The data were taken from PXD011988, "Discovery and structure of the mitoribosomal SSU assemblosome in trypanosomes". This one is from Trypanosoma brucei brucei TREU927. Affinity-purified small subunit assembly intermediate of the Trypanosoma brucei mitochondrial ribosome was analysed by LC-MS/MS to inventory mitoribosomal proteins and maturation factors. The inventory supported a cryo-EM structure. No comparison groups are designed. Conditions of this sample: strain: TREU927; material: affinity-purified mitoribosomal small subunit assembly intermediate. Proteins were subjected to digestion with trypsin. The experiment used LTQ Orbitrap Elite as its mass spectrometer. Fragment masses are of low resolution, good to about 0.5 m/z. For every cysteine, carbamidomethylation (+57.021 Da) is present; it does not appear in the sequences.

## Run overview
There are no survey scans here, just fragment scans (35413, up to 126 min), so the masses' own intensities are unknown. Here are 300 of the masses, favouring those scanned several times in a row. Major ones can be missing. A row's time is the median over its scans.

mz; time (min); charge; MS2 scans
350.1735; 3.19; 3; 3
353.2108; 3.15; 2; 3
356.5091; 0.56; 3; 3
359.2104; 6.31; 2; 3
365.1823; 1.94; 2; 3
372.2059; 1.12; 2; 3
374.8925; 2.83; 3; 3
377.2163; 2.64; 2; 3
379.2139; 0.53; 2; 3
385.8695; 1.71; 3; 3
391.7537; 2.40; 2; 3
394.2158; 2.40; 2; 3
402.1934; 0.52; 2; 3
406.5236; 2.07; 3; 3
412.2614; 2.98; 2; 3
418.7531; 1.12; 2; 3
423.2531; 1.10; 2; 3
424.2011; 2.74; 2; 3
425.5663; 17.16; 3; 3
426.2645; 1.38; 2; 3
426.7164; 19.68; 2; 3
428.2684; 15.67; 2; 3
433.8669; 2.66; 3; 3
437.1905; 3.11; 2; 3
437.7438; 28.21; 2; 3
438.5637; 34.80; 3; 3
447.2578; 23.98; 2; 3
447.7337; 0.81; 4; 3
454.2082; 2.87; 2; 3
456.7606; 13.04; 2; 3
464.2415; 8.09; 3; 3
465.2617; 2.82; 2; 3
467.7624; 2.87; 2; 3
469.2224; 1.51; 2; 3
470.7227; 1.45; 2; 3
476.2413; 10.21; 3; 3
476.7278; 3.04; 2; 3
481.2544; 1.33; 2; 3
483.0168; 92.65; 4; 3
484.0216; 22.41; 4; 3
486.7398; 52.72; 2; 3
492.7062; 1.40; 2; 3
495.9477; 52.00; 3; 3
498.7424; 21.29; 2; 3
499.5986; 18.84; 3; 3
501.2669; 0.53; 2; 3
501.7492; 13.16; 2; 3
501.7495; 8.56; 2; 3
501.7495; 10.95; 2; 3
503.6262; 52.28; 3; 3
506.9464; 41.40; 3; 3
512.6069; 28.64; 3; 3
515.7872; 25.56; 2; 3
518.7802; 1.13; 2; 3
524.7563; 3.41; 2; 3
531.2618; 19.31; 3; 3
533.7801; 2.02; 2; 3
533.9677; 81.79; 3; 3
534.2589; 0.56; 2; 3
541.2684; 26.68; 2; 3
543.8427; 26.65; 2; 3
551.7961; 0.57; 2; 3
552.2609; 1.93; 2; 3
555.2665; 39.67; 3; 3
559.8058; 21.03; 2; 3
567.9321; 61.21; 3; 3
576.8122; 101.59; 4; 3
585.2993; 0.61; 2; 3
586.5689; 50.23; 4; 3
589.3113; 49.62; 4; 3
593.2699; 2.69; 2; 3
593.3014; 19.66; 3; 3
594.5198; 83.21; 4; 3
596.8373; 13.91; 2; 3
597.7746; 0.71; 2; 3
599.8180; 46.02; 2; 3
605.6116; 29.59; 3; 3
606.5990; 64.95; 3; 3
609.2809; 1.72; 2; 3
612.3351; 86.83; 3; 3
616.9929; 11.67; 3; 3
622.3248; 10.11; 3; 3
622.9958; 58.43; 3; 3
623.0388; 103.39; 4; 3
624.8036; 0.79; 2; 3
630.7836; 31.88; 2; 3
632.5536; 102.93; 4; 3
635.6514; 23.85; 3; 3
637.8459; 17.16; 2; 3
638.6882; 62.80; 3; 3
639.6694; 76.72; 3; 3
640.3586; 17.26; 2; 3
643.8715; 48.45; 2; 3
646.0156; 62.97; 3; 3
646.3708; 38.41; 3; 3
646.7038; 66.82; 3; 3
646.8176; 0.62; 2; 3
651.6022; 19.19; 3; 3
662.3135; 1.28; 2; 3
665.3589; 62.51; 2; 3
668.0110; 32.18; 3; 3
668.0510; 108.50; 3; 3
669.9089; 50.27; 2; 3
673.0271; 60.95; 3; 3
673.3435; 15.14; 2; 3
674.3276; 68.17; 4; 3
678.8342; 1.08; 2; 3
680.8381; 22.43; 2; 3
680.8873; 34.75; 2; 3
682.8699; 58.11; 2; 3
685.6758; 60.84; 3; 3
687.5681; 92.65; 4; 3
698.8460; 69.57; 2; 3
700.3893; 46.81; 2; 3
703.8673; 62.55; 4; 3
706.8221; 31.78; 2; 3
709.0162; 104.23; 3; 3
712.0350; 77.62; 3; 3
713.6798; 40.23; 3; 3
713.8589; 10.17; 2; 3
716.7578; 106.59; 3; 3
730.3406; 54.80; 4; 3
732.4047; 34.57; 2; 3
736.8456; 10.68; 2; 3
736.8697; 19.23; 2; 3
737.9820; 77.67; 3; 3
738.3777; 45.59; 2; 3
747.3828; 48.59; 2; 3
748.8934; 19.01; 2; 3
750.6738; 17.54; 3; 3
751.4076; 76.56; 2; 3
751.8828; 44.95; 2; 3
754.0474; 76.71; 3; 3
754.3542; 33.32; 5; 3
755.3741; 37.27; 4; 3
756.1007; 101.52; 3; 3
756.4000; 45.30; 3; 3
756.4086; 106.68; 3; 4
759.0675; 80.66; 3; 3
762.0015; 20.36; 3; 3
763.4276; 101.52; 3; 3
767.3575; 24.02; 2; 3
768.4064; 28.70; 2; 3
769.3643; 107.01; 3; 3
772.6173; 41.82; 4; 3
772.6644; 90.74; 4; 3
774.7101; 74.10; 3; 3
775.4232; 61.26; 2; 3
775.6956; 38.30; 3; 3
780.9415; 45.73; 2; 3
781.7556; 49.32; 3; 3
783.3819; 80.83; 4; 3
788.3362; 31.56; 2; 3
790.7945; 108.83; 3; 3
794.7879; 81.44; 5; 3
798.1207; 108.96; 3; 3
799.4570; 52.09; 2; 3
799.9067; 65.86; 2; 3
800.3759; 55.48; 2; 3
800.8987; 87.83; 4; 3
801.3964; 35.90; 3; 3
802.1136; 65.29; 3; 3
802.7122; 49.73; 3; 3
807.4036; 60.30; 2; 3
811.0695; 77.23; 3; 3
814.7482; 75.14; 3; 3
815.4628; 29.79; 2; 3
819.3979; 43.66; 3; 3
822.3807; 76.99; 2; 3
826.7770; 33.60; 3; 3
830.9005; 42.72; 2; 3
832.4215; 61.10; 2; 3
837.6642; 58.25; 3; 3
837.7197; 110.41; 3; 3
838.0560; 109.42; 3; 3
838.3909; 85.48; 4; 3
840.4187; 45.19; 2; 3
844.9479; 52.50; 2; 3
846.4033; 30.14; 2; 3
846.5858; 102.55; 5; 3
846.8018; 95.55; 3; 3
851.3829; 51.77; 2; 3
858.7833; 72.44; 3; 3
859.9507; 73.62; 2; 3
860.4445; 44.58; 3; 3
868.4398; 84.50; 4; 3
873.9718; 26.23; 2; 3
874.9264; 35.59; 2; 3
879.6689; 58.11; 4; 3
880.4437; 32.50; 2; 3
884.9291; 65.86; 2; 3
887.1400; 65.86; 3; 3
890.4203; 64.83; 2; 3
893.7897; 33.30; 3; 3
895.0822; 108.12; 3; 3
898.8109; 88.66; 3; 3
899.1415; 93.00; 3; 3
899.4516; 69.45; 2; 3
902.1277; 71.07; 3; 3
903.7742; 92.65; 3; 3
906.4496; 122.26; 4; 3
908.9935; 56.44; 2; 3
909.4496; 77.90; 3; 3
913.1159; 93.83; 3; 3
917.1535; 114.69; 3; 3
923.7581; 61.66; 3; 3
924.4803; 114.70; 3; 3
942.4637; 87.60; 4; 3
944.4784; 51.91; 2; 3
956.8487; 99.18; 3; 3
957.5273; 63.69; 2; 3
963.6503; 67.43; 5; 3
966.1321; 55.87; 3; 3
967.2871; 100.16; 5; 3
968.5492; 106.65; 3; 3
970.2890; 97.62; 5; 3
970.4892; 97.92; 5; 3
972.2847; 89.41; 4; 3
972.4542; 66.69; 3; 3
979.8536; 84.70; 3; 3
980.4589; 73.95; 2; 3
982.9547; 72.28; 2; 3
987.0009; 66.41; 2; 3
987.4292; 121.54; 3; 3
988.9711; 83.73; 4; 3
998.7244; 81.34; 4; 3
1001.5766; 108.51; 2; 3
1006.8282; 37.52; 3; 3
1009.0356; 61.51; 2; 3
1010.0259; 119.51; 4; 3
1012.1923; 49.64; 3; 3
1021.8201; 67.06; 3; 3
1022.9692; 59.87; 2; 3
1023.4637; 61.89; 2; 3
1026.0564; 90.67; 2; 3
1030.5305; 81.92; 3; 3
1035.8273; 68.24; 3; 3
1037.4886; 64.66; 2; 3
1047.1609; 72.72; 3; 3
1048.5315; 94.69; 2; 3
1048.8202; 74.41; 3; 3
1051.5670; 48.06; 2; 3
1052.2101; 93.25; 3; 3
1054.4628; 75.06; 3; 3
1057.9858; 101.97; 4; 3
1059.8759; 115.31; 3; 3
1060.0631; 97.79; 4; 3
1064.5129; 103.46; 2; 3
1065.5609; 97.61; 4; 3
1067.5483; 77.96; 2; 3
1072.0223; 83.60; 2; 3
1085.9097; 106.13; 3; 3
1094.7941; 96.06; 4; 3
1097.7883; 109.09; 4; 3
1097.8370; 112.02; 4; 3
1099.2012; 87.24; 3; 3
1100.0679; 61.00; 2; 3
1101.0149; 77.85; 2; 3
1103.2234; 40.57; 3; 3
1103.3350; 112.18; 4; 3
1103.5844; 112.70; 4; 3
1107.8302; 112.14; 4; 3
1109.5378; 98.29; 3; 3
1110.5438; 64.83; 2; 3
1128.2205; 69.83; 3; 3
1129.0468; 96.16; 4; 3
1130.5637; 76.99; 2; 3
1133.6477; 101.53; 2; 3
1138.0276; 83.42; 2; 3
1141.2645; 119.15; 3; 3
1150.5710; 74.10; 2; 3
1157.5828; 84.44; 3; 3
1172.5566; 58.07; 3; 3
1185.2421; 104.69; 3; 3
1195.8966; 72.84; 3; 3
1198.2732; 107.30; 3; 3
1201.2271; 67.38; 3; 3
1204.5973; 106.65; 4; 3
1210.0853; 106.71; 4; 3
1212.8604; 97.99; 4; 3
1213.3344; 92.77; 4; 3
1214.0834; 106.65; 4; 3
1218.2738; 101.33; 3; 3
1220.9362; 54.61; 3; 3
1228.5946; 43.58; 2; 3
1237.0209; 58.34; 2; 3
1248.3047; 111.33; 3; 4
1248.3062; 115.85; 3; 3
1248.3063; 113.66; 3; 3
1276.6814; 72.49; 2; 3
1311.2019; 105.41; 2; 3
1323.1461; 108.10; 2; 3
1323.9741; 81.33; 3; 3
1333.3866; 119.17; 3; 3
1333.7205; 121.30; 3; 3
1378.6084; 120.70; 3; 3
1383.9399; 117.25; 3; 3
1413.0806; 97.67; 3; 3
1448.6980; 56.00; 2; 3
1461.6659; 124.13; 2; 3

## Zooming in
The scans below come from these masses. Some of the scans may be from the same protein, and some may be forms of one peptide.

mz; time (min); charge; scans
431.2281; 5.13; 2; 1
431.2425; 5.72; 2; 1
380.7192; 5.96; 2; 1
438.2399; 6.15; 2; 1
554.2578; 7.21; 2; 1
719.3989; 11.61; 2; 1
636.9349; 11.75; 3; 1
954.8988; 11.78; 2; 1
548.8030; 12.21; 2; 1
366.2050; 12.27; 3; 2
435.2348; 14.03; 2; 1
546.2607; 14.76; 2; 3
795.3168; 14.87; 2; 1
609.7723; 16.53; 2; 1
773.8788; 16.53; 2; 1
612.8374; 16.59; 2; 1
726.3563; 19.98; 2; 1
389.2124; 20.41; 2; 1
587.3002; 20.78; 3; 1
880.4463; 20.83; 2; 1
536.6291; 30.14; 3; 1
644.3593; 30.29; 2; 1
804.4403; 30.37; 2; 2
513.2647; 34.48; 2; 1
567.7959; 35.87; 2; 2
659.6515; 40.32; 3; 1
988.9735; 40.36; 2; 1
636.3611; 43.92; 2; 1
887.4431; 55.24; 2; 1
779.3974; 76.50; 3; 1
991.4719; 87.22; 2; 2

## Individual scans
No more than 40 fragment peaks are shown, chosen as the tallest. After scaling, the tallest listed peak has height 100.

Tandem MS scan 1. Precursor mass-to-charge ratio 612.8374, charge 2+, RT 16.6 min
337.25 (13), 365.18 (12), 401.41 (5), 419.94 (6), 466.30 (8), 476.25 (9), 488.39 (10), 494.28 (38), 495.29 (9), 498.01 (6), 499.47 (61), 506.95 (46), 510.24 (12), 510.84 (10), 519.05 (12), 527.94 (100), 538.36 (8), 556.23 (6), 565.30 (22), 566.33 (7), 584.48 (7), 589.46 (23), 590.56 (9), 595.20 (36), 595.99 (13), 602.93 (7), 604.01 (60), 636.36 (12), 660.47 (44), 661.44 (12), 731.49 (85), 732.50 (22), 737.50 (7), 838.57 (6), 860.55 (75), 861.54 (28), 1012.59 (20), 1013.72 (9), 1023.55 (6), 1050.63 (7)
Hits:
#1 GIGHEAATSILR [very strong, 99%]
Protein: Uncharacterized protein (Tb09.160.4750, Q38ET1)
Peaks accounted for:
* 401.41 = y3
* 488.39 = y4
* 589.46 = y5
* 660.47 = y6
* 731.49 = y7
* 860.55 = y8
* 499.47 = y9²⁺
* 527.94 = y10²⁺
* 584.48 = y11²⁺
* 365.18 = b4
* 494.28 = b5
* 565.30 = b6
* 636.36 = b7
* 737.50 = b8
* 1050.63 = b11
* 519.05 = y10-H2O²⁺
* 476.25 = b5-H2O
* 337.25 = a4
* 466.30 = a5
* 604.01 = precursor-H2O²⁺
* 495.29 = b5 13C
* 566.33 = b6 13C
* 590.56 = y5 13C
* 661.44 = y6 13C
* 732.50 = y7 13C
* 861.54 = y8 13C

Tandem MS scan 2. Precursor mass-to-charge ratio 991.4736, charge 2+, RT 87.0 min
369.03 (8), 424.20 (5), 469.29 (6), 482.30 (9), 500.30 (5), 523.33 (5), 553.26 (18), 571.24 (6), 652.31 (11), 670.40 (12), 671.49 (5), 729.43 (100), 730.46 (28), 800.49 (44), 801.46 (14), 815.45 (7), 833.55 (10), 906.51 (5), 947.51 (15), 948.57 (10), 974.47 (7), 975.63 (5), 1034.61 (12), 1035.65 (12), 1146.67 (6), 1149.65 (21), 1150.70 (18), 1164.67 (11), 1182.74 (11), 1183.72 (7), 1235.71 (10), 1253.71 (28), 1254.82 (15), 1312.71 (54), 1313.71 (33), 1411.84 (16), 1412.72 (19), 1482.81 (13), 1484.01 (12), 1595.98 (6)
Hits:
#1 EEGALAVYDSFAPYFFR [very strong, 99%]
Protein: Mitochondrial carrier protein, putative (Tb10.389.0690, Q388W2)
Peaks accounted for:
* 469.29 = y3
* 729.43 = y5
* 800.49 = y6
* 947.51 = y7
* 1034.61 = y8
* 1149.65 = y9
* 1312.71 = y10
* 1411.84 = y11
* 1482.81 = y12
* 1595.98 = y13
* 500.30 = b5
* 571.24 = b6
* 670.40 = b7
* 833.55 = b8
* 948.57 = b9
* 1182.74 = b11
* 1253.71 = b12
* 482.30 = b5-H2O
* 553.26 = b6-H2O
* 652.31 = b7-H2O
* 815.45 = b8-H2O
* 1164.67 = b11-H2O
* 1235.71 = b12-H2O
* 671.49 = b7 13C
* 730.46 = y5 13C
* 801.46 = y6 13C
* 1150.70 = y9 13C
* 1183.72 = b11 13C
* 1254.82 = b12 13C
* 1313.71 = y10 13C

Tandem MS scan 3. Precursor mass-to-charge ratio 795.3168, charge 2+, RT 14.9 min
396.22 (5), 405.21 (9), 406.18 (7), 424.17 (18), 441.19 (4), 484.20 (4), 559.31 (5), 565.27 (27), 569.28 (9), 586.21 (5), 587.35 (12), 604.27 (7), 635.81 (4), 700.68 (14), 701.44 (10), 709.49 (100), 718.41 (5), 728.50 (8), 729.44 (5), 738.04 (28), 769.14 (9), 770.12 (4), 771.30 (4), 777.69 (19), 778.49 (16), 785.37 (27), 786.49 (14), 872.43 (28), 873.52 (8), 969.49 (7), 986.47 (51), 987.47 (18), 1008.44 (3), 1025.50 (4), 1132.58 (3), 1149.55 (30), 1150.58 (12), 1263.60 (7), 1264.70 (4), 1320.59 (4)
Hits:
#1 DGPGNYNSGYCTER [very strong, 99%]
Protein: Uncharacterized protein (Tb09.160.4750, Q38ET1)
Peaks accounted for:
* 405.21 = y3
* 565.27 = y4
* 728.50 = y5
* 785.37 = y6
* 872.43 = y7
* 986.47 = y8
* 1149.55 = y9
* 1263.60 = y10
* 1320.59 = y11
* 709.49 = y12²⁺
* 738.04 = y13²⁺
* 441.19 = b5
* 604.27 = b6
* 718.41 = b7
* 1025.50 = b10
* 969.49 = y8-NH3
* 1132.58 = y9-NH3
* 424.17 = b5-NH3
* 586.21 = b6-H2O
* 587.35 = b6-NH3
* 1008.44 = b10-NH3
* 873.52 = y7 13C
* 987.47 = y8 13C
* 1150.58 = y9 13C
* 1264.70 = y10 13C

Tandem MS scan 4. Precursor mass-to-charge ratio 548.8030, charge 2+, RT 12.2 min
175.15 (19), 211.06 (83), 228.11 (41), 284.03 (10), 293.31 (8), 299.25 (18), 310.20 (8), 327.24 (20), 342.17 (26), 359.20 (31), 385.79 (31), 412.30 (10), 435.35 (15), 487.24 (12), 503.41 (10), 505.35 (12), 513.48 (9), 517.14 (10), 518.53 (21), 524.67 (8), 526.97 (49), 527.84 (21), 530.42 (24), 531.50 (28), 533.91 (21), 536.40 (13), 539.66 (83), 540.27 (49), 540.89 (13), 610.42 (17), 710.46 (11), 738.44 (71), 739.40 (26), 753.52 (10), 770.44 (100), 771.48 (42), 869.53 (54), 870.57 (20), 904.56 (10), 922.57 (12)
Hits:
#1 ARVPWQPSR [very strong, 99%]
Protein: Uncharacterized protein (Tb09.160.4750, Q38ET1)
Peaks accounted for:
* 175.15 = y1
* 359.20 = y3
* 487.24 = y4
* 770.44 = y6
* 385.79 = y6²⁺
* 869.53 = y7
* 435.35 = y7²⁺
* 513.48 = y8²⁺
* 228.11 = b2
* 327.24 = b3
* 610.42 = b5
* 738.44 = b6
* 922.57 = b8
* 342.17 = y3-NH3
* 211.06 = b2-NH3
* 310.20 = b3-NH3
* 904.56 = b8-H2O
* 299.25 = a3
* 710.46 = a6
* 539.66 = precursor-H2O²⁺
* 739.40 = b6 13C
* 771.48 = y6 13C
* 870.57 = y7 13C

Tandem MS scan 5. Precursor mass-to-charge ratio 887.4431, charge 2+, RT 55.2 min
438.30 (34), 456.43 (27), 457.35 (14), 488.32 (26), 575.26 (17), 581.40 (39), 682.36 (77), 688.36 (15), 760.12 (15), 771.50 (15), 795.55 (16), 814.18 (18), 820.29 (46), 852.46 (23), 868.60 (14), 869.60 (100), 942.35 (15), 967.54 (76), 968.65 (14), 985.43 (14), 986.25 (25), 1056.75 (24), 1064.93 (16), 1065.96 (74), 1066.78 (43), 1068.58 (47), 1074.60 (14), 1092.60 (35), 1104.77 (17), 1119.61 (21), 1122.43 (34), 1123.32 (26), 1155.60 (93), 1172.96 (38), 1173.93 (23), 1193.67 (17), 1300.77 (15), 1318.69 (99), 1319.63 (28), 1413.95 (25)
Hits:
#1 AAITVYSTN(deam)GITGYWR [very strong, 99%]
Protein: Mitochondrial carrier protein, putative (Tb10.389.0690, Q388W2)
Peaks accounted for:
* 581.40 = y4
* 682.36 = y5
* 795.55 = y6
* 852.46 = y7
* 967.54 = y8
* 1068.58 = y9
* 1155.60 = y10
* 1318.69 = y11
* 760.12 = y13²⁺
* 456.43 = b5
* 1092.60 = b11
* 1193.67 = b12
* 438.30 = b5-H2O
* 688.36 = b7-H2O
* 1074.60 = b11-H2O
* 968.65 = y8 13C
* 1319.63 = y11 13C

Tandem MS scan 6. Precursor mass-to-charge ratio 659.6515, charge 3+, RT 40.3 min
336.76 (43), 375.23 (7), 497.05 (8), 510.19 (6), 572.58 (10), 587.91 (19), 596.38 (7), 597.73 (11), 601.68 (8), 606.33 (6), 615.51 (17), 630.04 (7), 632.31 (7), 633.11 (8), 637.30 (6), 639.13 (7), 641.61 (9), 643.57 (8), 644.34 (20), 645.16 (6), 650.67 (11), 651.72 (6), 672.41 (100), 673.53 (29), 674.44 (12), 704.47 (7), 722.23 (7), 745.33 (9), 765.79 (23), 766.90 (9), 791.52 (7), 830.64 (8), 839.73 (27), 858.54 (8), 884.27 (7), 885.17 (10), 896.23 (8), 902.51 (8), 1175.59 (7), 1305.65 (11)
Hits:
#1 DAIMSLKGDADGMPTVAER [strong, 90%]
Protein: Mitochondrial carrier protein, putative (Tb10.389.0690, Q388W2)
Peaks accounted for:
* 375.23 = y3
* 672.41 = y6
* 336.76 = y6²⁺
* 839.73 = y16²⁺
* 896.23 = y17²⁺
* 597.73 = y17³⁺
* 587.91 = b12²⁺
* 1305.65 = b13
* 615.51 = y18-H2O³⁺
* 644.34 = b13-H2O²⁺
* 572.58 = y11-H2O²⁺ or y11-NH3²⁺
* 673.53 = y6 13C

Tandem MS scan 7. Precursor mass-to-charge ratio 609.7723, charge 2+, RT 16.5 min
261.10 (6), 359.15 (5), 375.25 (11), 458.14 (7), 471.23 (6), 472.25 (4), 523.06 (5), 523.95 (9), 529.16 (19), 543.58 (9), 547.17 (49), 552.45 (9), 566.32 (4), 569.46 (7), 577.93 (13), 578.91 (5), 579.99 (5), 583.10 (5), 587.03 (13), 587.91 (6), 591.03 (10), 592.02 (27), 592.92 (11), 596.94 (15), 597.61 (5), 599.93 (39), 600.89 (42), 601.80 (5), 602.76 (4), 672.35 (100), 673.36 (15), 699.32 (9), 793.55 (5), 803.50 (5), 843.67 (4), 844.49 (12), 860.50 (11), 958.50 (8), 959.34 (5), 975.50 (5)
Against scan 6, the neutral mass is about 758.40 Da lighter. Shared peaks include that scan's y3 and y6. Shifted by that mass: that scan's b13 to 547.17 (b6 here).
Hits:
#1 GDADGMPTVAER [very strong, 99%]
Protein: Mitochondrial carrier protein, putative (Tb10.389.0690, Q388W2)
Peaks accounted for:
* 375.25 = y3
* 672.35 = y6
* 803.50 = y7
* 860.50 = y8
* 975.50 = y9
* 523.95 = y10²⁺
* 359.15 = b4
* 547.17 = b6
* 844.49 = b9
* 958.50 = y9-NH3
* 529.16 = b6-H2O
* 600.89 = precursor-H2O²⁺
* 673.36 = y6 13C
* 959.34 = y9-NH3 13C

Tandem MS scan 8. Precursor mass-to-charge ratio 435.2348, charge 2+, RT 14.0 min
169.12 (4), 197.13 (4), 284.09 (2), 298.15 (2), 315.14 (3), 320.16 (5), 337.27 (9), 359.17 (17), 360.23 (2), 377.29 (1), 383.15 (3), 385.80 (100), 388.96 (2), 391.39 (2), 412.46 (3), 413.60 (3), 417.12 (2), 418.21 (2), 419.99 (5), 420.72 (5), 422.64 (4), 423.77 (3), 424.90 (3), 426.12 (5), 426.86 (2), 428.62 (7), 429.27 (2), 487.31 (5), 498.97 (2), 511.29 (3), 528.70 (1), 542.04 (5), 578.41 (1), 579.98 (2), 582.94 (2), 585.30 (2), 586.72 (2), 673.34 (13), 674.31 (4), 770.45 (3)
Relative to scan 4, the neutral mass is about 227.14 Da lighter. Recurring here: scan 4's y3, y4, y6 and y6²⁺. Shifted by that mass: scan 4's b5 to 383.15 (b3 here), b6 to 511.29 (b4 here).
Hits:
#1 VPWQPSR [very strong, 99%]
Protein: Uncharacterized protein (Tb09.160.4750, Q38ET1)
Peaks accounted for:
* 359.17 = y3
* 487.31 = y4
* 673.34 = y5
* 337.27 = y5²⁺
* 770.45 = y6
* 385.80 = y6²⁺
* 197.13 = b2
* 383.15 = b3
* 511.29 = b4
* 169.12 = a2
* 360.23 = y3 13C
* 674.31 = y5 13C

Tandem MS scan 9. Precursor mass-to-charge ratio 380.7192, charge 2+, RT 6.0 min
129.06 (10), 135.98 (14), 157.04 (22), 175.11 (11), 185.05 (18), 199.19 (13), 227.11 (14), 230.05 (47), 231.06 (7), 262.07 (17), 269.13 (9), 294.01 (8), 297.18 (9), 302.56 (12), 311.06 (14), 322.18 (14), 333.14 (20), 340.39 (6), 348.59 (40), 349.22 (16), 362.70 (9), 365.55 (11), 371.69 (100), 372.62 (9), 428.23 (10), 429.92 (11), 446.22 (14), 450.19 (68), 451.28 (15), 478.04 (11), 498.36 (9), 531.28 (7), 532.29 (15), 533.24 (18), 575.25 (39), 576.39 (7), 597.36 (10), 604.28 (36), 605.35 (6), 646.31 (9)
Hits:
#1 GVSALASR [strong, 85%]
Protein: Mitochondrial carrier protein, putative (Tb10.389.0690, Q388W2)
Peaks accounted for:
* 175.11 = y1
* 262.07 = y2
* 333.14 = y3
* 446.22 = y4
* 604.28 = y6
* 157.04 = b2
* 428.23 = b5
* 297.18 = b4-H2O
* 129.06 = a2
* 371.69 = precursor-H2O²⁺
* 605.35 = y6 13C

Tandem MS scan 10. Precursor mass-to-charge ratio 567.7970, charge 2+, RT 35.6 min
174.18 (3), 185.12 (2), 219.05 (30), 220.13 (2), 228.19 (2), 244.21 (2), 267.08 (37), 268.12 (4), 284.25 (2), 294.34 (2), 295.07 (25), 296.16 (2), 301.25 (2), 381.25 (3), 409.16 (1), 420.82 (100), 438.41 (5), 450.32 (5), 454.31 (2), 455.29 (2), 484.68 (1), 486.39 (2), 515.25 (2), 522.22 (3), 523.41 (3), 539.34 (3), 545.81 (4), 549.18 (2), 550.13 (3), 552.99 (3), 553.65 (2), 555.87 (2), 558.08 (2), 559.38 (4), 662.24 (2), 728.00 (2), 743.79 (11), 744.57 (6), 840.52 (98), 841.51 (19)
Hits:
#1 YMPDITIGPK [very strong, 99%]
Protein: Uncharacterized protein (Tb09.160.4750, Q38ET1)
Peaks accounted for:
* 244.21 = y2
* 743.79 = y7
* 840.52 = y8
* 420.82 = y8²⁺
* 295.07 = b2
* 267.08 = a2
* 841.51 = y8 13C

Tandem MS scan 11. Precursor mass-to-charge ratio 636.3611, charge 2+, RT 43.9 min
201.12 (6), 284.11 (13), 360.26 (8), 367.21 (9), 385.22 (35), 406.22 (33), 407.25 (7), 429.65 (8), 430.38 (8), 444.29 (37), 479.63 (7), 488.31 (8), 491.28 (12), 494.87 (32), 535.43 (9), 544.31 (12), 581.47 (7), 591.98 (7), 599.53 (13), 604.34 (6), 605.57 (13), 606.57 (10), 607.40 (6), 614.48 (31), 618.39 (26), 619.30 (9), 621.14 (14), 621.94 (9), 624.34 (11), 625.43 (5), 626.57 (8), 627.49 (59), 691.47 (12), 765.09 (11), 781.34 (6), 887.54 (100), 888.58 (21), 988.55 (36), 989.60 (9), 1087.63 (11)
Hits:
#1 ALVTPVSLMNAR [very strong, 99%]
Protein: Uncharacterized protein (Tb09.160.4750, Q38ET1)
Peaks accounted for:
* 360.26 = y3
* 491.28 = y4
* 604.34 = y5
* 691.47 = y6
* 887.54 = y8
* 444.29 = y8²⁺
* 988.55 = y9
* 494.87 = y9²⁺
* 1087.63 = y10
* 544.31 = y10²⁺
* 284.11 = b3
* 385.22 = b4
* 581.47 = b6
* 535.43 = y10-H2O²⁺
* 591.98 = y11-H2O²⁺
* 367.21 = b4-H2O
* 627.49 = precursor-H2O²⁺
* 888.58 = y8 13C
* 989.60 = y9 13C

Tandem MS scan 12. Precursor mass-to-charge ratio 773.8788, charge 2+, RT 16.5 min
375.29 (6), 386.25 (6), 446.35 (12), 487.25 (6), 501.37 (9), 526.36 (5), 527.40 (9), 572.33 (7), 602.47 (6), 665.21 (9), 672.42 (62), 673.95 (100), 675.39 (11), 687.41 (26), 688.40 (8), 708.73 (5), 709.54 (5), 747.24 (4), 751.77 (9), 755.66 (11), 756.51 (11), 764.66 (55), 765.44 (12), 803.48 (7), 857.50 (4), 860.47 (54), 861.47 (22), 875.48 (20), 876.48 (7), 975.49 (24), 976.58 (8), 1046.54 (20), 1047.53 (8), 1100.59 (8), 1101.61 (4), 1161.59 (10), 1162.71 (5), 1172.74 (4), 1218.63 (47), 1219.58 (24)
Against scan 7, this peptide measures about 328.21 Da heavier. Shared peaks include scan 7's y3, y6, y7, y8 and y9. Moved by the same mass: that scan's b4 to 687.41 (b7 here), b6 to 875.48 (b9 here), b9 to 1172.74 (b12 here).
Hits:
#1 SLKGDADGMPTVAER [very strong, 99%]
Protein: Mitochondrial carrier protein, putative (Tb10.389.0690, Q388W2)
Peaks accounted for:
* 375.29 = y3
* 672.42 = y6
* 803.48 = y7
* 860.47 = y8
* 975.49 = y9
* 1046.54 = y10
* 1161.59 = y11
* 1218.63 = y12
* 673.95 = y13²⁺
* 386.25 = b4
* 501.37 = b5
* 572.33 = b6
* 687.41 = b7
* 875.48 = b9
* 1172.74 = b12
* 857.50 = b9-H2O
* 764.66 = precursor-H2O²⁺
* 688.40 = b7 13C
* 861.47 = y8 13C
* 876.48 = b9 13C
* 976.58 = y9 13C
* 1047.53 = y10 13C
* 1162.71 = y11 13C
* 1219.58 = y12 13C

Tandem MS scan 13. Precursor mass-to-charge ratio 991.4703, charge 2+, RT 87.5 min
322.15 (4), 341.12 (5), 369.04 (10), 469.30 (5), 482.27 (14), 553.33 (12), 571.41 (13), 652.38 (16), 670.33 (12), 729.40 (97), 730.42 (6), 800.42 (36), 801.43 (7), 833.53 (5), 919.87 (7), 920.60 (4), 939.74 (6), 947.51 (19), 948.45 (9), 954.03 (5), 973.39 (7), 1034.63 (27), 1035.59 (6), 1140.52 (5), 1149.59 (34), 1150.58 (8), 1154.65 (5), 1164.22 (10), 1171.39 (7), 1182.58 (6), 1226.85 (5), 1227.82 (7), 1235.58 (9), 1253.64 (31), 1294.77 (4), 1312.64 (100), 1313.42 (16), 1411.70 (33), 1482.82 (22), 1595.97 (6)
Same precursor as scan 2. The peaks in common include that scan's y6, y7, y8, y9, y10, y11, y12 and y13.
Hits:
#1 EEGALAVYDSFAPYFFR [very strong, 99%]
Protein: Mitochondrial carrier protein, putative (Tb10.389.0690, Q388W2)
Peaks accounted for:
* 322.15 = y2
* 469.30 = y3
* 729.40 = y5
* 800.42 = y6
* 947.51 = y7
* 1034.63 = y8
* 1149.59 = y9
* 1312.64 = y10
* 1411.70 = y11
* 1482.82 = y12
* 1595.97 = y13
* 571.41 = b6
* 670.33 = b7
* 833.53 = b8
* 1182.58 = b11
* 1253.64 = b12
* 1294.77 = y10-H2O
* 369.04 = b4-H2O
* 482.27 = b5-H2O
* 553.33 = b6-H2O
* 652.38 = b7-H2O
* 1235.58 = b12-H2O
* 920.60 = a9
* 1154.65 = a11
* 730.42 = y5 13C
* 801.43 = y6 13C
* 1150.58 = y9 13C

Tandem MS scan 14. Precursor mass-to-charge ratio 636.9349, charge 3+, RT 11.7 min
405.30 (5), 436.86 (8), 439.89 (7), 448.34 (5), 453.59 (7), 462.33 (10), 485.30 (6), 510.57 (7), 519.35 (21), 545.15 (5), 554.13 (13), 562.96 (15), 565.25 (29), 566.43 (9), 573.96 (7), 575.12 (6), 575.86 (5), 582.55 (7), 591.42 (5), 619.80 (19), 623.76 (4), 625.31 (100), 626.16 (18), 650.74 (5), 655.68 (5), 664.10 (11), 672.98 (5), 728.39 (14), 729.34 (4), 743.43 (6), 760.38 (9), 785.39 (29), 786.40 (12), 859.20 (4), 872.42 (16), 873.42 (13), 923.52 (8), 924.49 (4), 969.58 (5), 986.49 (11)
Against scan 3, this peptide measures about 319.16 Da heavier. The peaks in common include scan 3's y3, y4, y5, y6, y7 and y8. Shifted by that mass: that scan's b5 to 760.38 (b7 here), b6 to 923.52 (b8 here).
Hits:
#1 YRDGPGNYNSGYCTER [very strong, 99%]
Protein: Uncharacterized protein (Tb09.160.4750, Q38ET1)
Peaks accounted for:
* 405.30 = y3
* 565.25 = y4
* 728.39 = y5
* 785.39 = y6
* 872.42 = y7
* 436.86 = y7²⁺
* 986.49 = y8
* 760.38 = b7
* 923.52 = b8
* 462.33 = b8²⁺
* 519.35 = b9²⁺
* 562.96 = b10²⁺
* 591.42 = b11²⁺
* 672.98 = b12²⁺
* 743.43 = b7-NH3
* 566.43 = y4 13C
* 729.34 = y5 13C
* 786.40 = y6 13C
* 924.49 = b8 13C

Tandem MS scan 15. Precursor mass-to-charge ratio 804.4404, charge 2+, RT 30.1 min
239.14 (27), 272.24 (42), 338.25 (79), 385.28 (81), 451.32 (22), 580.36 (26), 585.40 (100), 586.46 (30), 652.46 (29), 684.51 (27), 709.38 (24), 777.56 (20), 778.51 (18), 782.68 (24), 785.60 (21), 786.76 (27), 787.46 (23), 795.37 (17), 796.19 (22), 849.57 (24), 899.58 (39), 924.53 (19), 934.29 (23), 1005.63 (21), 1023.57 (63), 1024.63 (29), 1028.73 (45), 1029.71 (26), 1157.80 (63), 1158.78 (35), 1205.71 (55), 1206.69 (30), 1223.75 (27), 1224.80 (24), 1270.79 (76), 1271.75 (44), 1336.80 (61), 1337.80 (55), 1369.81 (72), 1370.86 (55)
Hits:
#1 THVLEENTVSIIPR [very strong, 99%]
Protein: Uncharacterized protein (Tb09.160.4750, Q38ET1)
Peaks accounted for:
* 272.24 = y2
* 385.28 = y3
* 585.40 = y5
* 684.51 = y6
* 785.60 = y7
* 899.58 = y8
* 1028.73 = y9
* 1157.80 = y10
* 1270.79 = y11
* 1369.81 = y12
* 239.14 = b2
* 338.25 = b3
* 451.32 = b4
* 580.36 = b5
* 709.38 = b6
* 924.53 = b8
* 1023.57 = b9
* 1223.75 = b11
* 1336.80 = b12
* 1005.63 = b9-H2O
* 1205.71 = b11-H2O
* 586.46 = y5 13C
* 1024.63 = b9 13C
* 1029.71 = y9 13C
* 1158.78 = y10 13C
* 1224.80 = b11 13C
* 1271.75 = y11 13C
* 1337.80 = b12 13C
* 1370.86 = y12 13C

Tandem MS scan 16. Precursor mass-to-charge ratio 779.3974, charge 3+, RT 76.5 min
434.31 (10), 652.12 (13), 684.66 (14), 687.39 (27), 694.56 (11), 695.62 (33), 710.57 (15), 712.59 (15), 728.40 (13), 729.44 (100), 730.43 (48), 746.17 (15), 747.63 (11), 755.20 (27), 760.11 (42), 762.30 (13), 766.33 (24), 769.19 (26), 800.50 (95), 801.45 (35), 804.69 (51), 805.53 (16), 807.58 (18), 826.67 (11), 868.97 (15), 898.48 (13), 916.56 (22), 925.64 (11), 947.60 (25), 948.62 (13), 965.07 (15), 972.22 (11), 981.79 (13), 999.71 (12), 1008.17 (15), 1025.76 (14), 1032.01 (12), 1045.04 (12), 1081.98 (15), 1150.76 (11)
Relative to scan 2, this peptide measures about 354.24 Da heavier. Shared peaks include that scan's y5, y6 and y7. Moved by the same mass: that scan's b6 to 925.64 (b9 here).
Hits:
#1 VVREEGALAVYDSFAPYFFR [strong, 90%]
Protein: Mitochondrial carrier protein, putative (Tb10.389.0690, Q388W2)
Peaks accounted for:
* 729.44 = y5
* 800.50 = y6
* 947.60 = y7
* 925.64 = b9
* 652.12 = b12²⁺
* 695.62 = b13²⁺
* 769.19 = b14²⁺
* 804.69 = b15²⁺
* 1008.17 = b18²⁺
* 1081.98 = b19²⁺
* 760.11 = b14-H2O²⁺
* 730.43 = y5 13C
* 801.45 = y6 13C
* 948.62 = y7 13C

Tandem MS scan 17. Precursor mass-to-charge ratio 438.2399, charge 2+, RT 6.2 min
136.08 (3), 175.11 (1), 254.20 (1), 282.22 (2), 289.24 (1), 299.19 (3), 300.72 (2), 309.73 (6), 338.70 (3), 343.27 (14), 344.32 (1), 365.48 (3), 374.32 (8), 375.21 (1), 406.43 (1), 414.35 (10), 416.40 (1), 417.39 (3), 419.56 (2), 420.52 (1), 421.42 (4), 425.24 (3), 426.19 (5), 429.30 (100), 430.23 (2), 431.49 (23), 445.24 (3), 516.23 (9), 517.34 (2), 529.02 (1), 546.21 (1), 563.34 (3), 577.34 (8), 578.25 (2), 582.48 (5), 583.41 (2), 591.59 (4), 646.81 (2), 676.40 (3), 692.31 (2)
Hits:
#1 QAVYAPAR [very strong, 99%]
Protein: Mitochondrial carrier protein, putative (Tb10.389.0690, Q388W2)
Peaks accounted for:
* 343.27 = y3
* 414.35 = y4
* 577.34 = y5
* 676.40 = y6
* 338.70 = y6²⁺
* 374.32 = y7²⁺
* 299.19 = b3
* 445.24 = b4-NH3
* 516.23 = b5-NH3
* 429.30 = precursor-H2O²⁺
* 136.08 = imm. Y
* 517.34 = b5-NH3 13C
* 578.25 = y5 13C

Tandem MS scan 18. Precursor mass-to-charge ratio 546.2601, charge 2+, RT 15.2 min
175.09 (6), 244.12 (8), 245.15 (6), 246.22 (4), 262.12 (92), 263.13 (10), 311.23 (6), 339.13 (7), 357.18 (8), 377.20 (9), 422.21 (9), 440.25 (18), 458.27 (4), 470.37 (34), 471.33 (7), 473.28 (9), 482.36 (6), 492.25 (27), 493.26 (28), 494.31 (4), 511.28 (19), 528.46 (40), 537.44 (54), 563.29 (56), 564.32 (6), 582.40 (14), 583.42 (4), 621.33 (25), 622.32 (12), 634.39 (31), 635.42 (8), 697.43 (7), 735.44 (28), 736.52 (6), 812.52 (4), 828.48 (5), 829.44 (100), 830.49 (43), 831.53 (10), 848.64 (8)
Hits:
#1 ENLTAADMAR [very strong, 99%]
Protein: Uncharacterized protein (Tb09.160.4750, Q38ET1)
Peaks accounted for:
* 175.09 = y1
* 246.22 = y2
* 377.20 = y3
* 492.25 = y4
* 563.29 = y5
* 634.39 = y6
* 735.44 = y7
* 848.64 = y8
* 244.12 = b2
* 357.18 = b3
* 458.27 = b4
* 339.13 = b3-H2O
* 440.25 = b4-H2O
* 511.28 = b5-H2O
* 582.40 = b6-H2O
* 697.43 = b7-H2O
* 828.48 = b8-H2O
* 537.44 = precursor-H2O²⁺
* 564.32 = y5 13C
* 635.42 = y6 13C
* 736.52 = y7 13C

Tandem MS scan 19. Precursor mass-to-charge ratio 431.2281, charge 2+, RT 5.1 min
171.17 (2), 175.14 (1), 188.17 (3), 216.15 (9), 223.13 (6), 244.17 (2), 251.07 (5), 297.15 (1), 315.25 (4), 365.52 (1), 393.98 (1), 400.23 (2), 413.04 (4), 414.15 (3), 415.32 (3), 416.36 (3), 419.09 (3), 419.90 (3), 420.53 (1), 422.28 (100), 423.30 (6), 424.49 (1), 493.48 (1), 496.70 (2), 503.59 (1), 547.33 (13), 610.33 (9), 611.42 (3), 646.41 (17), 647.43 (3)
Hits:
#1 NTVMTAPK [very strong, 99%]
Protein: Mitochondrial carrier protein, putative (Tb10.389.0690, Q388W2)
Peaks accounted for:
* 244.17 = y2
* 646.41 = y6
* 216.15 = b2
* 188.17 = a2
* 547.33 = y5 or b5
* 422.28 = precursor-H2O²⁺
* 647.43 = y6 13C

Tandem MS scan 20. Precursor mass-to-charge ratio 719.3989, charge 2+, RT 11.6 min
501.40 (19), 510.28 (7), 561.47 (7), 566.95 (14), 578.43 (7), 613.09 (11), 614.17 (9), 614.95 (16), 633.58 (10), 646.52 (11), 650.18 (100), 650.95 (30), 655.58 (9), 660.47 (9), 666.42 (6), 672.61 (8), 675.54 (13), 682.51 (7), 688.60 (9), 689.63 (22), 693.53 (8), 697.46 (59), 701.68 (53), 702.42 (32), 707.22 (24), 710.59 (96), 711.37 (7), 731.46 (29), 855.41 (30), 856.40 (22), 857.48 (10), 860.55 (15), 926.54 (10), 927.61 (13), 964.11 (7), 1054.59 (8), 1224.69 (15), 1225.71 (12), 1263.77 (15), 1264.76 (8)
Compared with scan 1, this peptide measures about 213.12 Da heavier. Recurring here: that scan's y6, y7 and y8. Moved by the same mass: scan 1's b4 to 578.43 (b6 here), b11 to 1263.77 (b13 here).
Hits:
#1 GRGIGHEAATSILR [strong, 90%]
Protein: Uncharacterized protein (Tb09.160.4750, Q38ET1)
Peaks accounted for:
* 660.47 = y6
* 731.46 = y7
* 860.55 = y8
* 1054.59 = y10
* 1224.69 = y12
* 613.09 = y12²⁺
* 578.43 = b6
* 1263.77 = b13
* 561.47 = b6-NH3
* 510.28 = b11-H2O²⁺
* 710.59 = precursor-H2O²⁺
* 1225.71 = y12 13C
* 1264.76 = b13 13C

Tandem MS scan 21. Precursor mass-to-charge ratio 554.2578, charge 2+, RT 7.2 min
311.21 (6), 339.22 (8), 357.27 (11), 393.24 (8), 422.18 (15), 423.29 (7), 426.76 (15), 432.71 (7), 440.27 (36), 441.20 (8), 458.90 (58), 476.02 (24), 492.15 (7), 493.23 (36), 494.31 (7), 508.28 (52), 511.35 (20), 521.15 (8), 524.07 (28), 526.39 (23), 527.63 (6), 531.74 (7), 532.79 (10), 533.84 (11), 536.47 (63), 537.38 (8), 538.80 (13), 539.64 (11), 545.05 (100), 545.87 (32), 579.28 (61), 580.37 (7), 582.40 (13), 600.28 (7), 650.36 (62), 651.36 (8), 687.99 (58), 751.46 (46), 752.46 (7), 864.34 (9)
Against scan 18, this peptide measures about 16.00 Da heavier. Recurring here: scan 18's b3. Shifted by that mass: that scan's y3 to 393.24, y4 to 508.28, y5 to 579.28, y6 to 650.36, y7 to 751.46.
Hits:
#1 ENLTAADM(ox)AR [very strong, 99%]
Protein: Uncharacterized protein (Tb09.160.4750, Q38ET1)
Peaks accounted for:
* 393.24 = y3
* 508.28 = y4
* 579.28 = y5
* 650.36 = y6
* 751.46 = y7
* 864.34 = y8
* 432.71 = y8²⁺
* 357.27 = b3
* 600.28 = b6
* 339.22 = b3-H2O
* 440.27 = b4-H2O
* 511.35 = b5-H2O
* 582.40 = b6-H2O
* 545.05 = precursor-H2O²⁺
* 580.37 = y5 13C
* 651.36 = y6 13C
* 752.46 = y7 13C

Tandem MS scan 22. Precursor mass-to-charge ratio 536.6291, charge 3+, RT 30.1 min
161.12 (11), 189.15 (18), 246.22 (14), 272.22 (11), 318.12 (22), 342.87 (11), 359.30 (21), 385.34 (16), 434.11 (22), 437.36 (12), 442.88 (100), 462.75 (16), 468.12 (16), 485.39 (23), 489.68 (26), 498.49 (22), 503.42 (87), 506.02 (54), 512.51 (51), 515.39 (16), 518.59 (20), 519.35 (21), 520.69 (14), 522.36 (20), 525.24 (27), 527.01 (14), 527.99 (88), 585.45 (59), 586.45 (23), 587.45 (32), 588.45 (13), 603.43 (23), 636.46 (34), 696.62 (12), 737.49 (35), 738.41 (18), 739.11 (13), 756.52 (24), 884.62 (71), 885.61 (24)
Same neutral mass as scan 15, at another charge and at about the same time. The peaks in common include scan 15's y2, y3 and y5.
Hits:
#1 THVLEENTVSIIPR [strong, 90%]
Protein: Uncharacterized protein (Tb09.160.4750, Q38ET1)
Peaks accounted for:
* 272.22 = y2
* 385.34 = y3
* 498.49 = y4
* 585.45 = y5
* 342.87 = y6²⁺
* 462.75 = b8²⁺
* 512.51 = b9²⁺
* 603.43 = b11-H2O²⁺
* 503.42 = b9-H2O²⁺ or y13³⁺
* 586.45 = y5 13C

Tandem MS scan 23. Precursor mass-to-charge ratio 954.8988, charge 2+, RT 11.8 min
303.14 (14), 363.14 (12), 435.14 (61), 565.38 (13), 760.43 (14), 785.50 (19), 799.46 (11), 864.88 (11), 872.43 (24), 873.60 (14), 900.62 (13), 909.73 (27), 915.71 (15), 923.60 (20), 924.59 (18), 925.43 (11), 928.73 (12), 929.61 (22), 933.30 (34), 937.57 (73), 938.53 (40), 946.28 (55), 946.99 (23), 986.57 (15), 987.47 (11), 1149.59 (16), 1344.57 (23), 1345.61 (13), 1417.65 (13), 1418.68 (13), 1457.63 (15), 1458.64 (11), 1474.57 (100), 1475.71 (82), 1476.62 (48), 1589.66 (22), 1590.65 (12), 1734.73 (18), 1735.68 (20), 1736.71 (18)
Same neutral mass as scan 14, at another charge and at about the same time. The peaks in common include scan 14's b7, b8, y4, y6, y7 and y8.
Hits:
#1 YRDGPGNYNSGYCTER [very strong, 99%]
Protein: Uncharacterized protein (Tb09.160.4750, Q38ET1)
Peaks accounted for:
* 565.38 = y4
* 785.50 = y6
* 872.43 = y7
* 986.57 = y8
* 1149.59 = y9
* 1417.65 = y12
* 1474.57 = y13
* 1589.66 = y14
* 435.14 = b3
* 760.43 = b7
* 923.60 = b8
* 1344.57 = b12
* 1734.73 = b15
* 1457.63 = y13-NH3
* 303.14 = b2-NH3
* 946.28 = precursor-H2O²⁺
* 987.47 = y8 13C
* 1345.61 = b12 13C
* 1418.68 = y12 13C
* 1458.64 = y13-NH3 13C
* 1475.71 = y13 13C
* 1590.65 = y14 13C
* 1735.68 = b15 13C

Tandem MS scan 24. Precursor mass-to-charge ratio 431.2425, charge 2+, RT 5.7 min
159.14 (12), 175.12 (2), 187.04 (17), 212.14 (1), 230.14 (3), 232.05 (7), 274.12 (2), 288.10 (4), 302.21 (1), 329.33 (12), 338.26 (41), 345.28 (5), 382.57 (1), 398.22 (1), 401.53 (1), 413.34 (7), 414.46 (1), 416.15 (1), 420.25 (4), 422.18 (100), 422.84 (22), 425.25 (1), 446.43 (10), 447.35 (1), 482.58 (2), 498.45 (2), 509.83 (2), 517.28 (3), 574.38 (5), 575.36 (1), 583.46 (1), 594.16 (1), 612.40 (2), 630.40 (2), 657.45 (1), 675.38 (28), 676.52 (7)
Hits:
#1 SVTQTIGR [strong, 95%]
Protein: Mitochondrial carrier protein, putative (Tb10.389.0690, Q388W2)
Peaks accounted for:
* 232.05 = y2
* 345.28 = y3
* 446.43 = y4
* 574.38 = y5
* 675.38 = y6
* 338.26 = y6²⁺
* 187.04 = b2
* 288.10 = b3
* 517.28 = b5
* 329.33 = y6-H2O²⁺
* 159.14 = a2
* 422.18 = precursor-H2O²⁺
* 447.35 = y4 13C
* 575.36 = y5 13C
* 676.52 = y6 13C

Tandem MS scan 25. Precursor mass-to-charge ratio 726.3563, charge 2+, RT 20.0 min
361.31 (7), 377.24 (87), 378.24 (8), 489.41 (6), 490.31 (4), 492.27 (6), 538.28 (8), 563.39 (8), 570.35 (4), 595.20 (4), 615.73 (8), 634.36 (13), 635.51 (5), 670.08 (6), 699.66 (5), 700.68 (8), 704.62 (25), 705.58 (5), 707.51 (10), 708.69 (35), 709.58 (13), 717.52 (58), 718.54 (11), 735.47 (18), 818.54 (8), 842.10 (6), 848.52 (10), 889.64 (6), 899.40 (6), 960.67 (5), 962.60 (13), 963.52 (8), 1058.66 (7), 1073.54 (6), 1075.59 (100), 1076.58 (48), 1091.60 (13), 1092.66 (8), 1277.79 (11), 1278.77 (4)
Relative to scan 18, this peptide measures about 360.19 Da heavier. Shared peaks include scan 18's y3, y4, y5, y6, y7 and y8. Shifted by that mass: scan 18's b4 to 818.54 (b7 here).
Hits:
#1 FGRENLTAADMAR [very strong, 99%]
Protein: Uncharacterized protein (Tb09.160.4750, Q38ET1)
Peaks accounted for:
* 377.24 = y3
* 492.27 = y4
* 563.39 = y5
* 634.36 = y6
* 735.47 = y7
* 848.52 = y8
* 962.60 = y9
* 1091.60 = y10
* 361.31 = b3
* 490.31 = b4
* 818.54 = b7
* 889.64 = b8
* 960.67 = b9
* 1075.59 = b10
* 1277.79 = b12
* 1073.54 = y10-H2O
* 1058.66 = b10-NH3
* 378.24 = y3 13C
* 635.51 = y6 13C
* 963.52 = y9 13C
* 1076.58 = b10 13C
* 1092.66 = y10 13C
* 1278.77 = b12 13C

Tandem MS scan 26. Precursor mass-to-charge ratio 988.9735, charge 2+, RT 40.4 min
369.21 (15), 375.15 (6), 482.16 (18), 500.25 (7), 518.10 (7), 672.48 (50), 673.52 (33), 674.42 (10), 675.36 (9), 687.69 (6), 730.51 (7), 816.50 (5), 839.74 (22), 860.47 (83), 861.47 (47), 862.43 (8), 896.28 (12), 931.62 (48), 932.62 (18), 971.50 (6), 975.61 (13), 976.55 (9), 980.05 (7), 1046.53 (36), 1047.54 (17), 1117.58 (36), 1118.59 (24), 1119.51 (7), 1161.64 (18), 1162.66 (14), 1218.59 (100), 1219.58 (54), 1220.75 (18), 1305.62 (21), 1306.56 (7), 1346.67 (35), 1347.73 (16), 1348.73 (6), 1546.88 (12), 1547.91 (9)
Same neutral mass as scan 6, in a different charge state and at about the same time. Shared peaks include scan 6's b13, y3, y6, y16²⁺ and y17²⁺.
Hits:
#1 DAIMSLKGDADGMPTVAER [very strong, 99%]
Protein: Mitochondrial carrier protein, putative (Tb10.389.0690, Q388W2)
Peaks accounted for:
* 375.15 = y3
* 672.48 = y6
* 860.47 = y8
* 975.61 = y9
* 1046.53 = y10
* 1161.64 = y11
* 1218.59 = y12
* 1346.67 = y13
* 730.51 = y14²⁺
* 1546.88 = y15
* 839.74 = y16²⁺
* 896.28 = y17²⁺
* 518.10 = b5
* 816.50 = b8
* 1117.58 = b11
* 1305.62 = b13
* 500.25 = b5-H2O
* 931.62 = y18²⁺ or b9
* 980.05 = precursor-H2O²⁺
* 861.47 = y8 13C
* 976.55 = y9 13C
* 1047.54 = y10 13C
* 1118.59 = b11 13C
* 1162.66 = y11 13C
* 1219.58 = y12 13C
* 1306.56 = b13 13C
* 1347.73 = y13 13C
* 1547.91 = y15 13C

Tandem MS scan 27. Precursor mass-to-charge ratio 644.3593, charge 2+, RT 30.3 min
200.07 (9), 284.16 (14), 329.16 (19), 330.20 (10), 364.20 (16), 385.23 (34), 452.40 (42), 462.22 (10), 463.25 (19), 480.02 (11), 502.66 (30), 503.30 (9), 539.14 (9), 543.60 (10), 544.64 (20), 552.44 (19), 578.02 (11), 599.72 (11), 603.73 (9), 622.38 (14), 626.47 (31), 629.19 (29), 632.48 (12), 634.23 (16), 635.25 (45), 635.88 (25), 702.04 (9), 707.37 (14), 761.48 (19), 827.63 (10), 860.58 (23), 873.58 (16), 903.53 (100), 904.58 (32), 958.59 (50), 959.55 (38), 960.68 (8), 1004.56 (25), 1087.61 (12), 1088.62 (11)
Against scan 11, the neutral mass is about 16.00 Da heavier. The peaks in common include that scan's b3 and b4. Shifted by that mass, divided by the ion's charge: that scan's y6 to 707.37, y8 to 903.53, y8²⁺ to 452.40, y9 to 1004.56, y10²⁺ to 552.44.
Hits:
#1 ALVTPVSLM(ox)NAR [strong, 90%]
Protein: Uncharacterized protein (Tb09.160.4750, Q38ET1)
Peaks accounted for:
* 707.37 = y6
* 903.53 = y8
* 452.40 = y8²⁺
* 1004.56 = y9
* 552.44 = y10²⁺
* 284.16 = b3
* 385.23 = b4
* 635.25 = precursor-H2O²⁺
* 904.58 = y8 13C

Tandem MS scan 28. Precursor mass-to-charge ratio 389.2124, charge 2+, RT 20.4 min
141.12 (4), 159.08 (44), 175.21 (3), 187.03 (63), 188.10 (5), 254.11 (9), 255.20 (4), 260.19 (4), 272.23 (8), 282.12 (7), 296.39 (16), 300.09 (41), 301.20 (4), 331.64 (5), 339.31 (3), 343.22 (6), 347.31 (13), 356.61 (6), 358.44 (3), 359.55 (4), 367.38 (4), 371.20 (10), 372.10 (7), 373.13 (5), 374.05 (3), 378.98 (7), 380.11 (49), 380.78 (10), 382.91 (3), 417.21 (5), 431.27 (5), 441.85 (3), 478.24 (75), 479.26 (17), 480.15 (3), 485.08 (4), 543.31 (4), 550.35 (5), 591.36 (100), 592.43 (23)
Hits:
#1 DAIMSLK [very strong, 99%]
Protein: Mitochondrial carrier protein, putative (Tb10.389.0690, Q388W2)
Peaks accounted for:
* 260.19 = y2
* 347.31 = y3
* 478.24 = y4
* 591.36 = y5
* 296.39 = y5²⁺
* 187.03 = b2
* 300.09 = b3
* 431.27 = b4
* 282.12 = b3-H2O
* 159.08 = a2
* 272.23 = a3
* 380.11 = precursor-H2O²⁺
* 479.26 = y4 13C
* 592.43 = y5 13C

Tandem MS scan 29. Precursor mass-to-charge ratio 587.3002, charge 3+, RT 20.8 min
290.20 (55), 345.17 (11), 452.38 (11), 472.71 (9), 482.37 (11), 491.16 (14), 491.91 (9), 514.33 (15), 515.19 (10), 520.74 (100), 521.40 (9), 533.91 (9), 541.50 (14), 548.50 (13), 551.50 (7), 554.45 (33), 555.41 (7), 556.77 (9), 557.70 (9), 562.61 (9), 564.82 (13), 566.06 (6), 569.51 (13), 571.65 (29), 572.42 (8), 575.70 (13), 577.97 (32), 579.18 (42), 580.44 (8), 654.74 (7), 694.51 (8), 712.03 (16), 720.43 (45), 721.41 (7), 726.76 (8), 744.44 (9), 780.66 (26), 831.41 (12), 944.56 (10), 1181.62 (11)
Hits:
#1 VTHDLLHSYDPHIGR [very strong, 99%]
Protein: Uncharacterized protein (Tb09.160.4750, Q38ET1)
Peaks accounted for:
* 345.17 = y3
* 482.37 = y4
* 290.20 = y5²⁺
* 694.51 = y6
* 944.56 = y8
* 541.50 = y9²⁺
* 654.74 = y11²⁺
* 712.03 = y12²⁺
* 780.66 = y13²⁺
* 520.74 = y13³⁺
* 831.41 = y14²⁺
* 554.45 = y14³⁺
* 452.38 = b8²⁺
* 533.91 = b9²⁺
* 1181.62 = b10
* 472.71 = y8²⁺ or b12³⁺

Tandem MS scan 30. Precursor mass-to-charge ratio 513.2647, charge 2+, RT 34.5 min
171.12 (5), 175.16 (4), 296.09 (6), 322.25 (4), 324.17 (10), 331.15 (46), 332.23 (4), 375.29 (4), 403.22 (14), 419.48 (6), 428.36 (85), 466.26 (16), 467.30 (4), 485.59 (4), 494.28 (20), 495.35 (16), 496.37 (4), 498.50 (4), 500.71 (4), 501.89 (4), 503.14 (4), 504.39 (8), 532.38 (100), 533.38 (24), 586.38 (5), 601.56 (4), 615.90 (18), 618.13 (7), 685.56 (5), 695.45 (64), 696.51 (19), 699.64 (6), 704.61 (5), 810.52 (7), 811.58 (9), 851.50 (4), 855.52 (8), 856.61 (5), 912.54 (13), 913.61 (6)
Hits:
#1 LGCYPIFR [very strong, 99%]
Protein: Mitochondrial carrier protein, putative (Tb10.389.0690, Q388W2)
Peaks accounted for:
* 175.16 = y1
* 322.25 = y2
* 532.38 = y4
* 695.45 = y5
* 855.52 = y6
* 428.36 = y6²⁺
* 912.54 = y7
* 171.12 = b2
* 331.15 = b3
* 494.28 = b4
* 851.50 = b7
* 466.26 = a4
* 504.39 = precursor-H2O²⁺
* 533.38 = y4 13C
* 696.51 = y5 13C
* 856.61 = y6 13C
* 913.61 = y7 13C

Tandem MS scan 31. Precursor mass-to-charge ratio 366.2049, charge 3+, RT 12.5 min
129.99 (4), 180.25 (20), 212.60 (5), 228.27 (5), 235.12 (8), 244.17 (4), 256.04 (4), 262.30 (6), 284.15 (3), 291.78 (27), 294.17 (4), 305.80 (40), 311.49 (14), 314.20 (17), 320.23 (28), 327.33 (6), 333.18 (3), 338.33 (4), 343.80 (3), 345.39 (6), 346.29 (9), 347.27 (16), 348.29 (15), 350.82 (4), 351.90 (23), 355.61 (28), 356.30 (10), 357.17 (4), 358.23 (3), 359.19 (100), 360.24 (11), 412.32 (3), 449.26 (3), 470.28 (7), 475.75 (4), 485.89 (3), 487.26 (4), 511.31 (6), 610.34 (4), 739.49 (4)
Same neutral mass as scan 4, at another charge and at about the same time. Recurring here: scan 4's b2, b3, b5, y3 and y4.
Hits:
#1 ARVPWQPSR [very strong, 98%]
Protein: Uncharacterized protein (Tb09.160.4750, Q38ET1)
Peaks accounted for:
* 262.30 = y2
* 359.19 = y3
* 180.25 = y3²⁺
* 487.26 = y4
* 228.27 = b2
* 327.33 = b3
* 610.34 = b5
* 305.80 = b5²⁺
* 360.24 = y3 13C

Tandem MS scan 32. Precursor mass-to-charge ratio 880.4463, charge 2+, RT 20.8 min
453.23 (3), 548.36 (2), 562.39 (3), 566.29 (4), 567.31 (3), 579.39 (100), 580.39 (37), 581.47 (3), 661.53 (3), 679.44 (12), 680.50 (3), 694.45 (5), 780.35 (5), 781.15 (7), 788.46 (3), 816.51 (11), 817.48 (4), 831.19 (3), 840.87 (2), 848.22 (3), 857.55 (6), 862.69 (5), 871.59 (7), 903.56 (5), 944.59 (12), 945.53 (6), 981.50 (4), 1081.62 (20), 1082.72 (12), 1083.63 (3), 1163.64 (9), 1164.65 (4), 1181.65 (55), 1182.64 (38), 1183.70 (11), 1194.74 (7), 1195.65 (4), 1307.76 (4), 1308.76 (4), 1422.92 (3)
Same neutral mass as scan 29, at another charge and at about the same time. The peaks in common include scan 29's b10, y6, y8 and y14²⁺.
Hits:
#1 VTHDLLHSYDPHIGR [very strong, 99%]
Protein: Uncharacterized protein (Tb09.160.4750, Q38ET1)
Peaks accounted for:
* 579.39 = y5
* 694.45 = y6
* 857.55 = y7
* 944.59 = y8
* 1081.62 = y9
* 1194.74 = y10
* 1307.76 = y11
* 1422.92 = y12
* 831.19 = y14²⁺
* 453.23 = b4
* 566.29 = b5
* 679.44 = b6
* 816.51 = b7
* 903.56 = b8
* 1181.65 = b10
* 562.39 = y5-NH3
* 548.36 = b5-H2O
* 661.53 = b6-H2O
* 1163.64 = b10-H2O
* 788.46 = a7
* 871.59 = precursor-H2O²⁺
* 580.39 = y5 13C
* 680.50 = b6 13C
* 817.48 = b7 13C
* 945.53 = y8 13C
* 1082.72 = y9 13C
* 1182.64 = b10 13C
* 1195.65 = y10 13C
* 1308.76 = y11 13C

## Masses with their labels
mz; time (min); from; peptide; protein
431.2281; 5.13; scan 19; NTVMTAPK; Mitochondrial carrier protein, putative (Q388W2)
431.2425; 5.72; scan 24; SVTQTIGR; Mitochondrial carrier protein, putative (Q388W2)
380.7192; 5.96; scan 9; GVSALASR; Mitochondrial carrier protein, putative (Q388W2)
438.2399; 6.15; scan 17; QAVYAPAR; Mitochondrial carrier protein, putative (Q388W2)
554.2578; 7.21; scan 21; ENLTAADM(ox)AR; Uncharacterized protein (Q38ET1)
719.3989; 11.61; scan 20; GRGIGHEAATSILR; Uncharacterized protein (Q38ET1)
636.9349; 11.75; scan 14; YRDGPGNYNSGYCTER; Uncharacterized protein (Q38ET1)
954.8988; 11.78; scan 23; YRDGPGNYNSGYCTER; Uncharacterized protein (Q38ET1)
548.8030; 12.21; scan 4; ARVPWQPSR; Uncharacterized protein (Q38ET1)
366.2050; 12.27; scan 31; ARVPWQPSR; Uncharacterized protein (Q38ET1)
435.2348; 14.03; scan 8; VPWQPSR; Uncharacterized protein (Q38ET1)
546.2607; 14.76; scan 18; ENLTAADMAR; Uncharacterized protein (Q38ET1)
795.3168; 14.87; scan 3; DGPGNYNSGYCTER; Uncharacterized protein (Q38ET1)
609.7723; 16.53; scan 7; GDADGMPTVAER; Mitochondrial carrier protein, putative (Q388W2)
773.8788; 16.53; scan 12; SLKGDADGMPTVAER; Mitochondrial carrier protein, putative (Q388W2)
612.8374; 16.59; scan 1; GIGHEAATSILR; Uncharacterized protein (Q38ET1)
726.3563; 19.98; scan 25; FGRENLTAADMAR; Uncharacterized protein (Q38ET1)
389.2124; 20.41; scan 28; DAIMSLK; Mitochondrial carrier protein, putative (Q388W2)
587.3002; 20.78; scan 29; VTHDLLHSYDPHIGR; Uncharacterized protein (Q38ET1)
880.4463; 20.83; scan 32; VTHDLLHSYDPHIGR; Uncharacterized protein (Q38ET1)
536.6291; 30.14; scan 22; THVLEENTVSIIPR; Uncharacterized protein (Q38ET1)
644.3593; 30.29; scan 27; ALVTPVSLM(ox)NAR; Uncharacterized protein (Q38ET1)
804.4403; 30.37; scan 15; THVLEENTVSIIPR; Uncharacterized protein (Q38ET1)
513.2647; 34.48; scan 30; LGCYPIFR; Mitochondrial carrier protein, putative (Q388W2)
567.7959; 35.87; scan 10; YMPDITIGPK; Uncharacterized protein (Q38ET1)
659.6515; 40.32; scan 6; DAIMSLKGDADGMPTVAER; Mitochondrial carrier protein, putative (Q388W2)
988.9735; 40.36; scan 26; DAIMSLKGDADGMPTVAER; Mitochondrial carrier protein, putative (Q388W2)
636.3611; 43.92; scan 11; ALVTPVSLMNAR; Uncharacterized protein (Q38ET1)
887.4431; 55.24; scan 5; AAITVYSTN(deam)GITGYWR; Mitochondrial carrier protein, putative (Q388W2)
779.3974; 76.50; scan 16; VVREEGALAVYDSFAPYFFR; Mitochondrial carrier protein, putative (Q388W2)
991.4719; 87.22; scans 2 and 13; EEGALAVYDSFAPYFFR; Mitochondrial carrier protein, putative (Q388W2)

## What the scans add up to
- Scans 1, 3, 4, 8, 10, 11, 14, 15, 18, 20, 21, 22, 23, 25, 27, 29, 31 and 32: 12 peptides of Uncharacterized protein (Tb09.160.4750, Q38ET1). These scans cover residues 10-23, 28-49, 56-85, 91-112 and 117-131 of its 666 residues.
- Scans 2, 5, 6, 7, 9, 12, 13, 16, 17, 19, 24, 26, 28 and 30: 12 peptides of Mitochondrial carrier protein, putative (Tb10.389.0690, Q388W2). These scans cover residues 41-48, 75-109, 146-169 and 246-273 of its 304 residues.